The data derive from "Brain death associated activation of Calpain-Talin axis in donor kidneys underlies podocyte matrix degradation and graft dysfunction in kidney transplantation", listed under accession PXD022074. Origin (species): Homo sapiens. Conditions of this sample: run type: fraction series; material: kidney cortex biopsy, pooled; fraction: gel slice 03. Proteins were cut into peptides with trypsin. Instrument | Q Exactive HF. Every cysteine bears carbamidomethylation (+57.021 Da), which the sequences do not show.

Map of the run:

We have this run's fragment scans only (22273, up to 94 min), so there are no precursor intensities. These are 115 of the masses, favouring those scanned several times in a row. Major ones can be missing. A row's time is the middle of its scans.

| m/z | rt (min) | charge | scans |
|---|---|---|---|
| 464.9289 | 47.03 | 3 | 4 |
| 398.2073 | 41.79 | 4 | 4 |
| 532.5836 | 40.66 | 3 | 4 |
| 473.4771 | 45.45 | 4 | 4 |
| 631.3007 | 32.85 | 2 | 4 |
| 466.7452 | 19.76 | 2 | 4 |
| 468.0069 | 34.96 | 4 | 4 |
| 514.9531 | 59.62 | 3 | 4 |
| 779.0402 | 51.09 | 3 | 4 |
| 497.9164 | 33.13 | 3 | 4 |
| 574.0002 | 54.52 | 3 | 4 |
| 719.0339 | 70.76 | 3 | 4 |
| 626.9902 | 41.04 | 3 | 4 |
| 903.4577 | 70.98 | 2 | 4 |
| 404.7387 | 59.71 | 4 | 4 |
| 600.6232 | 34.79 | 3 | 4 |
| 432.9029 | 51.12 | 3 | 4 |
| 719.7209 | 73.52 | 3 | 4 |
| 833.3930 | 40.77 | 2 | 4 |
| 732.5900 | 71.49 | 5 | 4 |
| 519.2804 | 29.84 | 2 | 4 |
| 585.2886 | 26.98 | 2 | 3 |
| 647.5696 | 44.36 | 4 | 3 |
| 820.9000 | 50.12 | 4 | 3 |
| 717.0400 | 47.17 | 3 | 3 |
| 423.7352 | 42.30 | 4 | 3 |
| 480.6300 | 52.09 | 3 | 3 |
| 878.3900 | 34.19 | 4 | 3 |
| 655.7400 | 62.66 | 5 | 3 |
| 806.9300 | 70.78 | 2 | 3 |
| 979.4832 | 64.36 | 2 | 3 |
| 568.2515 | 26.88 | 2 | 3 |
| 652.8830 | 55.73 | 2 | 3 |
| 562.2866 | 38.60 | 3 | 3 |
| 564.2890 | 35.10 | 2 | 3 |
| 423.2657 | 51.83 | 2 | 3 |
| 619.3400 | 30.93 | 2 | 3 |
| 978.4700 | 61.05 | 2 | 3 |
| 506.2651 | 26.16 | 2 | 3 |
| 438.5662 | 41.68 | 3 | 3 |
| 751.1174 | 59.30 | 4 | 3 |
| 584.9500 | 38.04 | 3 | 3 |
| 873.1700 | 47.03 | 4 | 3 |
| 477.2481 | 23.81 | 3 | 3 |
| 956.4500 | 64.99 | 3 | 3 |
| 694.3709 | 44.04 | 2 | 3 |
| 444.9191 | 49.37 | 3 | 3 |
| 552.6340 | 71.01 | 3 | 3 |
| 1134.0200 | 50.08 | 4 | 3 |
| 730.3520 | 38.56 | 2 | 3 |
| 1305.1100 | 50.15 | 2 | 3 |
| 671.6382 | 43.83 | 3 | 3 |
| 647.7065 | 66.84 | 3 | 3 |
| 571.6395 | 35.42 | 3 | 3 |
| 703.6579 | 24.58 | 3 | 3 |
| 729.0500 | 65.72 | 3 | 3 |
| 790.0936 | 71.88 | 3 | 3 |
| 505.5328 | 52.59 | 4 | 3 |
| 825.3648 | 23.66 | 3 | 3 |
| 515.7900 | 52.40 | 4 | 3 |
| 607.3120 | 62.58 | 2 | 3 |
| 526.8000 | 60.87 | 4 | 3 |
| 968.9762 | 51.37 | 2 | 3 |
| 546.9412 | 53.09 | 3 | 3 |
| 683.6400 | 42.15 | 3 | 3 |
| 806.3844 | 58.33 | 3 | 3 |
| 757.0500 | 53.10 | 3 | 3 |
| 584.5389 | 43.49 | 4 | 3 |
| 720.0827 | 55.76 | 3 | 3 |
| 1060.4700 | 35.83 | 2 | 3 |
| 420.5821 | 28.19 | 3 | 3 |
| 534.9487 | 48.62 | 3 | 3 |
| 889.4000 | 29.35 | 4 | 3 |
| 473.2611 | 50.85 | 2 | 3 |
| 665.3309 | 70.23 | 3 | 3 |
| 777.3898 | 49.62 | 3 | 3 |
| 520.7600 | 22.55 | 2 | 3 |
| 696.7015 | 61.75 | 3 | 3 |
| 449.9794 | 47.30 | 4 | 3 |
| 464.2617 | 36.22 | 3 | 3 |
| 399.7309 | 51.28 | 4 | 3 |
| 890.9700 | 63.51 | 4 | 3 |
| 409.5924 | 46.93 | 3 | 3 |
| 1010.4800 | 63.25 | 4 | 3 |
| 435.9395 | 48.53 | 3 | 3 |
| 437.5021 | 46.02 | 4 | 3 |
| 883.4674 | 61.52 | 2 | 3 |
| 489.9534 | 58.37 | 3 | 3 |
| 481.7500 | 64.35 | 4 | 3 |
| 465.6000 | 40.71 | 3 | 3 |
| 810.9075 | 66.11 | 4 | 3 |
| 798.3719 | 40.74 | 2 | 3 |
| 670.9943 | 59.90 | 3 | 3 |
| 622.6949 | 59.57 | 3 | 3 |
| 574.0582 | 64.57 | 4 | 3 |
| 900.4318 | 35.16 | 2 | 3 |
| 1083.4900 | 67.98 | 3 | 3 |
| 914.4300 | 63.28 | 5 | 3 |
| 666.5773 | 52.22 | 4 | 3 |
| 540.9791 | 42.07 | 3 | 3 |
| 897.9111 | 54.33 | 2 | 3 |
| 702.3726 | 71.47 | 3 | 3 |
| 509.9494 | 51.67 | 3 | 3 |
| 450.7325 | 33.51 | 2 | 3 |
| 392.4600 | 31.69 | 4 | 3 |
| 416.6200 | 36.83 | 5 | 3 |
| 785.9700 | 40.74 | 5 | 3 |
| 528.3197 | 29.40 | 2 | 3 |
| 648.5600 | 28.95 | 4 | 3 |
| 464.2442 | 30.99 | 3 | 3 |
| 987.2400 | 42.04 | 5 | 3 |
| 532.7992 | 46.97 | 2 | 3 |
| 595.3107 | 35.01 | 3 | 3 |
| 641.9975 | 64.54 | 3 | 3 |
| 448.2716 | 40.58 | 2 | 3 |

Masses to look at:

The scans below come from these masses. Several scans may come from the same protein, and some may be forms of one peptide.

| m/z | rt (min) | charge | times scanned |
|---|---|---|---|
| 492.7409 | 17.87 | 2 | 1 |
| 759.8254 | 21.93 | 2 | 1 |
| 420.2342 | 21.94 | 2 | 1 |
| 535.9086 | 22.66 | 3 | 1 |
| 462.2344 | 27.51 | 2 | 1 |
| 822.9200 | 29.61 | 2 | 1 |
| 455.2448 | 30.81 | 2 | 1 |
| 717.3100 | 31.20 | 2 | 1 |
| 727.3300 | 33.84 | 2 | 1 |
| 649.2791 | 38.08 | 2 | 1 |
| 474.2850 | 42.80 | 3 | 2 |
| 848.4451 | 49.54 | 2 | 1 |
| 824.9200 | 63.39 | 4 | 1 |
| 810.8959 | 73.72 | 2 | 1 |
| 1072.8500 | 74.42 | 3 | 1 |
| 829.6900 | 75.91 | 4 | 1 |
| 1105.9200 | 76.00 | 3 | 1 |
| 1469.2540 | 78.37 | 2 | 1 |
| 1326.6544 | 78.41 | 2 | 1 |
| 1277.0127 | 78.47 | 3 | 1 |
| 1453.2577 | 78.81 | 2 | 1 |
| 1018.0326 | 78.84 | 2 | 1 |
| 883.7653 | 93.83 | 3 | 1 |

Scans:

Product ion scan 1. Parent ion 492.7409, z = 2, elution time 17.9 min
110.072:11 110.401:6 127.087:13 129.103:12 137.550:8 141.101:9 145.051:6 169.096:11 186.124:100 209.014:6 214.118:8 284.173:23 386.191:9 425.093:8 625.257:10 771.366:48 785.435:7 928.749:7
Peak assignments: 284.173 -> y2 | 771.366 -> y6 | 386.191 -> y6++ | 214.118 -> b2 | 129.103 -> y1-H2O | 186.124 -> a2 | 110.072 -> immonium H
Proposed peptides:
1) NVTEQEHK | leaning

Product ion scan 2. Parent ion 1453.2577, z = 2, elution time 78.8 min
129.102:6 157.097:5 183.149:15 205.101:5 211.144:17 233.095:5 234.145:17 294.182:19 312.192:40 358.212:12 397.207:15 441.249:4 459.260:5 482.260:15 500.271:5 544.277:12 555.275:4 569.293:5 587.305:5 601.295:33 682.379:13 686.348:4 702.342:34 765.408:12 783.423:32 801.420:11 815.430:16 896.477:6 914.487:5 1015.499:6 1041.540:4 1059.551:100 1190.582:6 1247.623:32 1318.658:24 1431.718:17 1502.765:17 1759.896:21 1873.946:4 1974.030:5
Peak assignments: 234.145 -> y2 | 397.207 -> y3 | 601.295 -> y5 | 702.342 -> y6 | 815.430 -> y7 | 1059.551 -> y9 | 1190.582 -> y10 | 1247.623 -> y11 | 1318.658 -> y12 | 1431.718 -> y13 | 1502.765 -> y14 | 1759.896 -> y17 | 1974.030 -> y19 | 233.095 -> b2 | 544.277 -> b5 | 129.102 -> y1-H2O | 1041.540 -> y9-H2O | 1015.499 -> b10-H2O | 205.101 -> a2 | 183.149 -> internal PL-CO | 211.144 -> internal PL | 294.182 -> internal PLT-H2O | 312.192 -> internal PLT | 358.212 -> internal PFL | 459.260 -> internal PFLT | 500.271 -> internal PLTST | 587.305 -> internal PLTSTS
Proposed peptides:
1) TMPLTSTSLTIGSLALAGMPFLTGFYSK | confident

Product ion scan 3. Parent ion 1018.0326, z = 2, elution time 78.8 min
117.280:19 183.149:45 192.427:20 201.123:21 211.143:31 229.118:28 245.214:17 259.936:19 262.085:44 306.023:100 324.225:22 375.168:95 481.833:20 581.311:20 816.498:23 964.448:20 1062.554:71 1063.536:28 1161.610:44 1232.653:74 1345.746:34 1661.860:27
Peak assignments: 816.498 -> y8 | 1062.554 -> y10 | 1161.610 -> y11 | 581.311 -> y11++ | 1232.653 -> y12 | 1345.746 -> y13 | 262.085 -> b2 | 375.168 -> b3 | 201.123 -> internal IS | 229.118 -> internal EV
Proposed peptides:
1) M[Oxidation]NISEVLAVMDTLVSVAAR | fairly confident

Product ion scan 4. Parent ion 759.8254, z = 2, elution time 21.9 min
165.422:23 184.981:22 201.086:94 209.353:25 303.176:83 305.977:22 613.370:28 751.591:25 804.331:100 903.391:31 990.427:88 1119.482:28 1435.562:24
Peak assignments: 804.331 -> y6 | 903.391 -> y7 | 990.427 -> y8 | 201.086 -> b2
Proposed peptides:
1) AEAEQSVTCAHCR | fairly confident

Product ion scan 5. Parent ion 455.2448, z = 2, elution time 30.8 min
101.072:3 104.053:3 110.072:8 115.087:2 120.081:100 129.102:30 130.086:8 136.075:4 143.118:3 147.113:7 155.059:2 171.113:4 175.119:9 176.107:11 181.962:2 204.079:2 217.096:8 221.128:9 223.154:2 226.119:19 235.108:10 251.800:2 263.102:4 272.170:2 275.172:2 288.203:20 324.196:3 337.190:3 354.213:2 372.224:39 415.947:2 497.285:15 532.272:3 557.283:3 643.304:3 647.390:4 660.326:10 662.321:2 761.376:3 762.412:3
Peak assignments: 147.113 -> y1 | 275.172 -> y2 | 372.224 -> y3 | 647.390 -> y5 | 324.196 -> y5++ | 762.412 -> y6 | 263.102 -> b2 | 129.102 -> y1-H2O | 130.086 -> y1-NH3 | 354.213 -> y3-H2O | 235.108 -> a2 | 226.119 -> internal PQ | 101.072 -> immonium Q | 120.081 -> immonium F
Proposed peptides:
1) FDFKPQK | confident

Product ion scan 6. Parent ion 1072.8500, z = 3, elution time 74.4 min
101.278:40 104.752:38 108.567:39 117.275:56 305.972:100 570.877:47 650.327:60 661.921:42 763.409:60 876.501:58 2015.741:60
Peak assignments: 650.327 -> y6 | 763.409 -> y7 | 876.501 -> y8
Proposed peptides:
1) VMSSLCTITDHLDTQYDASSLILSMASVR via the M+2 peak | tentative
2) VMSSLCTITDHLDTQ[Deamidated]YDASSLILSMASVR via the M+1 peak | doubtful
A deamidated peptide is hard to tell from a heavier isotope of the unmodified one.

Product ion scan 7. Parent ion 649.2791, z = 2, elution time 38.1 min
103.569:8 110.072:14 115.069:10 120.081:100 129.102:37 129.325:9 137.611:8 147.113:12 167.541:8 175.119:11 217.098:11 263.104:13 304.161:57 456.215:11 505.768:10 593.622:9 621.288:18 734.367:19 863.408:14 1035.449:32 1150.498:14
Peak assignments: 175.119 -> y1 | 304.161 -> y2 | 621.288 -> y5 | 734.367 -> y6 | 863.408 -> y7 | 1035.449 -> y9 | 1150.498 -> y10 | 263.104 -> b2 | 120.081 -> immonium F
Proposed peptides:
1) FDGDELTTDER | confident

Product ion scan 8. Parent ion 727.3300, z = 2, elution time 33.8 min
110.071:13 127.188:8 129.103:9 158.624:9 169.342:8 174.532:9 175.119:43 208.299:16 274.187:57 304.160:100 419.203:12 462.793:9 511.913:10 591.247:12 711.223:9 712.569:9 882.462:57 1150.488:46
Compared with scan 7, this peptide measures about 156.10 Da heavier. Recurring here: scan 7's y1 and y2. Moved by the same mass: scan 7's b2 to 419.203 (b3 here).
Peak assignments: 175.119 -> y1 | 304.160 -> y2 | 419.203 -> b3 | 591.247 -> b5 | 1150.488 -> b10
Proposed peptides:
1) RFDGDELTTDER | fairly confident

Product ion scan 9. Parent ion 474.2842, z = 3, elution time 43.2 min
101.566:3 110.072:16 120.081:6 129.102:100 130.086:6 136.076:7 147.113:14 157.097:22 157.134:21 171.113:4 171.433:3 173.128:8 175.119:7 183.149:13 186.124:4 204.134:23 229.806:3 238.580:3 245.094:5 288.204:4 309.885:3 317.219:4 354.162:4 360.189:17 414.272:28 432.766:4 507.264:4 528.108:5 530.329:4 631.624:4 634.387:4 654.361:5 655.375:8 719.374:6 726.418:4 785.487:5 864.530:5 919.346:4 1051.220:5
Peak assignments: 147.113 -> y1 | 204.134 -> y2 | 317.219 -> y3 | 414.272 -> y4 | 864.530 -> y8 | 432.766 -> y8++ | 129.102 -> y1-H2O | 130.086 -> y1-NH3 | 186.124 -> y2-H2O | 157.134 -> a2 | 110.072 -> immonium H
Proposed peptides:
1) ALKPM[Oxidation]HSLIPLGK | fairly confident

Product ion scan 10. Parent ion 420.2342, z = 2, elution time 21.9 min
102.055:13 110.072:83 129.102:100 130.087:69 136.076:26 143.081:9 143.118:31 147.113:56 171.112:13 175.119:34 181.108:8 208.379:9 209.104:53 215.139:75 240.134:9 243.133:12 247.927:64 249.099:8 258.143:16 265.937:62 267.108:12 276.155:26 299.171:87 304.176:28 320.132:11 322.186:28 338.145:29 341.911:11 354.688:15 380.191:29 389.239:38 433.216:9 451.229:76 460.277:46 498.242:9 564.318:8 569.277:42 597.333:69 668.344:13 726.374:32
Peak assignments: 147.113 -> y1 | 276.155 -> y2 | 389.239 -> y3 | 460.277 -> y4 | 597.333 -> y5 | 299.171 -> y5++ | 726.374 -> y6 | 243.133 -> b2 | 380.191 -> b3 | 451.229 -> b4 | 564.318 -> b5 | 129.102 -> y1-H2O | 130.087 -> y1-NH3 | 258.143 -> y2-H2O | 354.688 -> y6-H2O++ | 433.216 -> b4-H2O | 215.139 -> a2 | 181.108 -> internal HA-CO | 209.104 -> internal HA | 249.099 -> internal EH-H2O | 267.108 -> internal EH | 320.132 -> internal EHA-H2O | 322.186 -> internal HAL | 338.145 -> internal EHA | 102.055 -> immonium E | 110.072 -> immonium H
Proposed peptides:
1) LEHALEK | confident

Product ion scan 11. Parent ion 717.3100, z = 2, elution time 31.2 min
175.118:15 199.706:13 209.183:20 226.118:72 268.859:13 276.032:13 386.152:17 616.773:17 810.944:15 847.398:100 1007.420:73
Peak assignments: 175.118 -> y1 | 847.398 -> y7 | 1007.420 -> y8 | 616.773 -> y10++ | 226.118 -> internal PQ | 386.152 -> internal PQC
Proposed peptides:
1) NSPQCPESMEVR | fairly confident

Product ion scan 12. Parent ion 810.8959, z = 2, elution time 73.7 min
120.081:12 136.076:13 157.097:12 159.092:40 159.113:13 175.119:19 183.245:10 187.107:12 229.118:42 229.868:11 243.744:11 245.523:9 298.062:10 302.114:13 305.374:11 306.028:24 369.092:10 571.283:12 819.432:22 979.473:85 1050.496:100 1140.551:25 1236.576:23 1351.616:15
Peak assignments: 175.119 -> y1 | 819.432 -> y7 | 979.473 -> y8 | 1050.496 -> y9 | 1236.576 -> y10 | 1351.616 -> y11 | 157.097 -> b2 | 571.283 -> b5 | 229.118 -> internal LD | 302.114 -> internal DW | 159.092 -> immonium W
Proposed peptides:
1) VGLDWACSMAEILR | confident

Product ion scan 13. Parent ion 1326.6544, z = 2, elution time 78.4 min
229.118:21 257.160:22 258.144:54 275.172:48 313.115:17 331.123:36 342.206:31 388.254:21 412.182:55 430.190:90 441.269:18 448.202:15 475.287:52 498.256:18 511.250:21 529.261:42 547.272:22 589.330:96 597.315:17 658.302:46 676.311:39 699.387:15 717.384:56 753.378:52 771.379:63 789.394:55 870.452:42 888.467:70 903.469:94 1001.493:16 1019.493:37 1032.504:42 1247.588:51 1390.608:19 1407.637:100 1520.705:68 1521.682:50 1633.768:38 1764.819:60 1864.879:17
Peak assignments: 275.172 -> y2 | 388.254 -> y3 | 475.287 -> y4 | 589.330 -> y5 | 717.384 -> y6 | 903.469 -> y7 | 1032.504 -> y8 | 1247.588 -> y10 | 1407.637 -> y11 | 1520.705 -> y12 | 1764.819 -> y14 | 448.202 -> b5 | 547.272 -> b6 | 676.311 -> b7 | 789.394 -> b8 | 888.467 -> b9 | 1019.493 -> b10 | 257.160 -> y2-H2O | 258.144 -> y2-NH3 | 699.387 -> y6-H2O | 1390.608 -> y11-NH3 | 331.123 -> b4-H2O | 430.190 -> b5-H2O | 529.261 -> b6-H2O | 658.302 -> b7-H2O | 771.379 -> b8-H2O | 870.452 -> b9-H2O | 1001.493 -> b10-H2O | 229.118 -> internal VE | 441.269 -> internal VVEL
Proposed peptides:
1) SSSSVVELVMLLCSQEWQNSIQK | confident

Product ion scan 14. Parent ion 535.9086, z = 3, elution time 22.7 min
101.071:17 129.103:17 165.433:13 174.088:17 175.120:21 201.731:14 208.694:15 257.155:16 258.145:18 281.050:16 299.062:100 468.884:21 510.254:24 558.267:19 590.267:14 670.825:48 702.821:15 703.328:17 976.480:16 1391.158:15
Peak assignments: 175.120 -> y1 | 510.254 -> y8++ | 590.267 -> y9++ | 702.821 -> y11++ | 468.884 -> y11+++ | 558.267 -> y9-CH4SO++ | 670.825 -> y11-CH4SO++ | 174.088 -> a2 | 101.071 -> immonium Q | 703.328 -> y11++ M+1
Proposed peptides:
1) NSPQCPESM[Oxidation]EVRR | fairly confident

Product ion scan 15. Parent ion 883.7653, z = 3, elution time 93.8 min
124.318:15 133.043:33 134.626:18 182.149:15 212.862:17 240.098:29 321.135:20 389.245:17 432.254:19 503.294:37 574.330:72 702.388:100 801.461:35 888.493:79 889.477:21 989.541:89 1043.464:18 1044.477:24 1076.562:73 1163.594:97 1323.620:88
Peak assignments: 432.254 -> y4 | 503.294 -> y5 | 574.330 -> y6 | 702.388 -> y7 | 801.461 -> y8 | 888.493 -> y9 | 989.541 -> y10 | 1076.562 -> y11 | 1163.594 -> y12 | 1323.620 -> y13 | 1043.464 -> b9 | 240.098 -> b2-H2O | 133.043 -> immonium C(cam)
Proposed peptides:
1) EQQGKVDEEIGLCSSTSVQAASGIR | fairly confident

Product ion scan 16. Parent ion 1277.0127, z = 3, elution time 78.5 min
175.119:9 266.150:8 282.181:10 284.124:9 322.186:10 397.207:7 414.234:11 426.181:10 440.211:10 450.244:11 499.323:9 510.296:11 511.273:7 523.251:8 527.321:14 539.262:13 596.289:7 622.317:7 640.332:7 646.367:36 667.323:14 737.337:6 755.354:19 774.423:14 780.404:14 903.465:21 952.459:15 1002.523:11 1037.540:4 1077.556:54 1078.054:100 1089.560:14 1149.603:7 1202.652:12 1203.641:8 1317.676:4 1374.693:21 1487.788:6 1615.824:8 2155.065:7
Peak assignments: 175.119 -> y1 | 322.186 -> y2 | 450.244 -> y3 | 646.367 -> y5 | 774.423 -> y6 | 903.465 -> y7 | 1002.523 -> y8 | 1089.560 -> y9 | 1202.652 -> y10 | 1317.676 -> y11 | 1374.693 -> y12 | 1487.788 -> y13 | 1615.824 -> y15 | 1077.556 -> y20++ | 414.234 -> b4 | 527.321 -> b5 | 282.181 -> b3-H2O | 397.207 -> b4-NH3 | 510.296 -> b5-NH3 | 1149.603 -> b12-NH3 | 499.323 -> a5 | 266.150 -> internal PPA | 284.124 -> internal PAD | 426.181 -> internal PPAC | 440.211 -> internal PADGV | 539.262 -> internal PPACL | 1078.054 -> y20++ M+1
Proposed peptides:
1) SLVNIPADGVTVDPALLPPACLGALGDLSVEQPVQFR | fairly confident

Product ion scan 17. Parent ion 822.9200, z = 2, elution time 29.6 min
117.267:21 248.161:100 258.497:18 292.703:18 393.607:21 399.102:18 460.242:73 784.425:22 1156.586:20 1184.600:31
Peak assignments: 248.161 -> y2 | 460.242 -> y4 | 784.425 -> b7 | 1184.600 -> b11
Proposed peptides:
1) RDINVSVGSQQPDTK via the M+1 peak | tentative

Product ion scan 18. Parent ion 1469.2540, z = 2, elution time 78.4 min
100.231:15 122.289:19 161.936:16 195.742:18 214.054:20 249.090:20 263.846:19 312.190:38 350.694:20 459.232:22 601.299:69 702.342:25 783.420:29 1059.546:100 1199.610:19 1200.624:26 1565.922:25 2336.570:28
Relative to scan 2, this peptide measures about 31.99 Da heavier. Shared peaks include scan 2's y5, y6 and y9.
Peak assignments: 601.299 -> y5 | 702.342 -> y6 | 1059.546 -> y9 | 249.090 -> b2 | 459.232 -> b4 | 1199.610 -> y11-CH4SO | 312.190 -> internal PLT
Proposed peptides:
1) TM[Oxidation]PLTSTSLTIGSLALAGM[Oxidation]PFLTGFYSK | tentative

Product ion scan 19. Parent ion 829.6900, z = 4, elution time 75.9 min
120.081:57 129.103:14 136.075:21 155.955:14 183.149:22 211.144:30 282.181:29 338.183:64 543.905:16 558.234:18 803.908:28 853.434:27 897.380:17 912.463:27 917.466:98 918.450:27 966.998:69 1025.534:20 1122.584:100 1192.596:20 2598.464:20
Peak assignments: 338.183 -> y2 | 912.463 -> y7 | 1025.534 -> y8 | 1122.584 -> y9 | 803.908 -> b16++ | 853.434 -> b17++ | 917.466 -> b18++ | 966.998 -> b19++ | 183.149 -> internal PL-CO | 211.144 -> internal PL | 120.081 -> immonium F | 136.075 -> immonium Y
Proposed peptides:
1) AVLTHSIQSAM[Oxidation]HSIGGVQVLFPLFAQLDYR via the M+1 peak | fairly confident

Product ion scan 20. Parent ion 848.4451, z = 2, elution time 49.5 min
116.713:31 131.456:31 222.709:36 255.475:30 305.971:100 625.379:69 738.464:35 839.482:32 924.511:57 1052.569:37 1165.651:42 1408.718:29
Peak assignments: 924.511 -> y8 | 1052.569 -> y9 | 1165.651 -> y10
Proposed peptides:
1) NSSGANLQGELSHIIR | fairly confident

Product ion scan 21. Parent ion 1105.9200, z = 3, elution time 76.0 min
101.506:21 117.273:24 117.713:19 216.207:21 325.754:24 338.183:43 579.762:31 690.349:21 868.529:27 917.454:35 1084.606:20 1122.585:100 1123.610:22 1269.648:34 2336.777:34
Peak assignments: 338.183 -> y2 | 1122.585 -> y9 | 1269.648 -> y10 | 690.349 -> b13++ | 917.454 -> b18++
Proposed peptides:
1) AVLTHSIQSAM[Oxidation]HSIGGVQVLFPLFAQLDYR via the M+1 peak | tentative

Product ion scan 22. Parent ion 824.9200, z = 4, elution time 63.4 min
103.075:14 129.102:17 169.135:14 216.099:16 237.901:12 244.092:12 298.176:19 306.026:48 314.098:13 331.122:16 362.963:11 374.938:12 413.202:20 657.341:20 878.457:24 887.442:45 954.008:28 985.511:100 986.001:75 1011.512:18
Peak assignments: 887.442 -> y15++ | 985.511 -> y17++ | 657.341 -> y17+++ | 298.176 -> b3 | 129.102 -> y1-H2O | 878.457 -> b9-H2O | 413.202 -> internal PTVD
Proposed peptides:
1) LPSVPTVDSVSQDPVSNM[Oxidation]SITERLEHALEK via the M+2 peak | tentative

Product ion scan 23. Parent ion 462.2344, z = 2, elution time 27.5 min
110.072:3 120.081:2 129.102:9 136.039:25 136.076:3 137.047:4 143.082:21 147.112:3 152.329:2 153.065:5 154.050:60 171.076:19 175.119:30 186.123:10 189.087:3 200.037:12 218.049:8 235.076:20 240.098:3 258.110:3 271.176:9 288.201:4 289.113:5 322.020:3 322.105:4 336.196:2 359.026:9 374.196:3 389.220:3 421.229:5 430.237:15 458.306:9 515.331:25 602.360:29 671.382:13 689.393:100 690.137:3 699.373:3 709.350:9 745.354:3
Peak assignments: 175.119 -> y1 | 288.201 -> y2 | 458.306 -> y4 | 515.331 -> y5 | 602.360 -> y6 | 689.393 -> y7 | 235.076 -> b2 | 322.105 -> b3 | 271.176 -> y2-NH3 | 671.382 -> y7-H2O | 336.196 -> y7-H2O++ | 171.076 -> b2-CH4SO | 430.237 -> parent-CH4SO++ | 289.113 -> internal SSGG
Proposed peptides:
1) SM[Oxidation]SSGGILR | confident

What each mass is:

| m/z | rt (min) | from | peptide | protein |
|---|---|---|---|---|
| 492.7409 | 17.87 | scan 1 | NVTEQEHK (uncertain) | ZZEF1, if the peptide is right |
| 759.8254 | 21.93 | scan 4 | AEAEQSVTCAHCR | ZZEF1 |
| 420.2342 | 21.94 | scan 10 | LEHALEK | LRBA (or a close relative) |
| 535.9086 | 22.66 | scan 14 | NSPQCPESM[Oxidation]EVRR | LRBA |
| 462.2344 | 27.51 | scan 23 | SM[Oxidation]SSGGILR | LRBA |
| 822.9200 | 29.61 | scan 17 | RDINVSVGSQQPDTK via the M+1 peak (uncertain) | LRBA, if the peptide is right |
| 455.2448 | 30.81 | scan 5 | FDFKPQK | LRBA |
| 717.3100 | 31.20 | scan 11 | NSPQCPESMEVR | LRBA |
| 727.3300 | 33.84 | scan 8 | RFDGDELTTDER | ZZEF1 |
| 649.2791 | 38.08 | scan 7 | FDGDELTTDER | ZZEF1 |
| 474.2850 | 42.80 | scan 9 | ALKPM[Oxidation]HSLIPLGK | LRBA |
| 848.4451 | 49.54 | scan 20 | NSSGANLQGELSHIIR | ZZEF1 |
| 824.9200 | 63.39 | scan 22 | LPSVPTVDSVSQDPVSNM[Oxidation]SITERLEHALEK via the M+2 peak (uncertain) | LRBA, if the peptide is right |
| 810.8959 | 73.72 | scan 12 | VGLDWACSMAEILR | ZZEF1 |
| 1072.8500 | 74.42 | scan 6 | VMSSLCTITDHLDTQYDASSLILSMASVR via the M+2 peak (only a guess) | ZZEF1, if the peptide is right |
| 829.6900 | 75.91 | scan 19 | AVLTHSIQSAM[Oxidation]HSIGGVQVLFPLFAQLDYR via the M+1 peak | LRBA |
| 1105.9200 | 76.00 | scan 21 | AVLTHSIQSAM[Oxidation]HSIGGVQVLFPLFAQLDYR via the M+1 peak (uncertain) | LRBA, if the peptide is right |
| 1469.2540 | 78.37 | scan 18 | TM[Oxidation]PLTSTSLTIGSLALAGM[Oxidation]PFLTGFYSK (uncertain) | MT-ND5, if the peptide is right |
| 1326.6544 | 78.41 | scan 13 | SSSSVVELVMLLCSQEWQNSIQK | LRBA |
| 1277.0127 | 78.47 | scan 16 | SLVNIPADGVTVDPALLPPACLGALGDLSVEQPVQFR | LRBA |
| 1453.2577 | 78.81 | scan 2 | TMPLTSTSLTIGSLALAGMPFLTGFYSK | MT-ND5 |
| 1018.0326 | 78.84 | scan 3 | M[Oxidation]NISEVLAVMDTLVSVAAR | ZZEF1 |
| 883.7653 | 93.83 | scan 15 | EQQGKVDEEIGLCSSTSVQAASGIR | LRBA |

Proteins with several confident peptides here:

- Scans 3, 4, 7, 8, 12 and 20: 6 peptides of Zinc finger ZZ-type and EF-hand domain-containing protein 1 (ZZEF1, O43149). These scans cover residues 142-157, 708-720, 924-942, 2197-2210 and 2502-2513 of its 2961 residues. Scans 1 and 6 may belong here too.
- Scans 5, 9, 10, 11, 13, 14, 15, 16, 19 and 23: 10 peptides of Lipopolysaccharide-responsive and beige-like anchor protein (LRBA, P50851). These scans cover residues 292-298, 457-486, 828-840, 938-962, 1433-1441, 1471-1483, 1684-1720, 1800-1806 and 1846-1868 of its 2863 residues. 1 of the peptides could also come from a close relative. Scans 17, 21 and 22 may belong here too.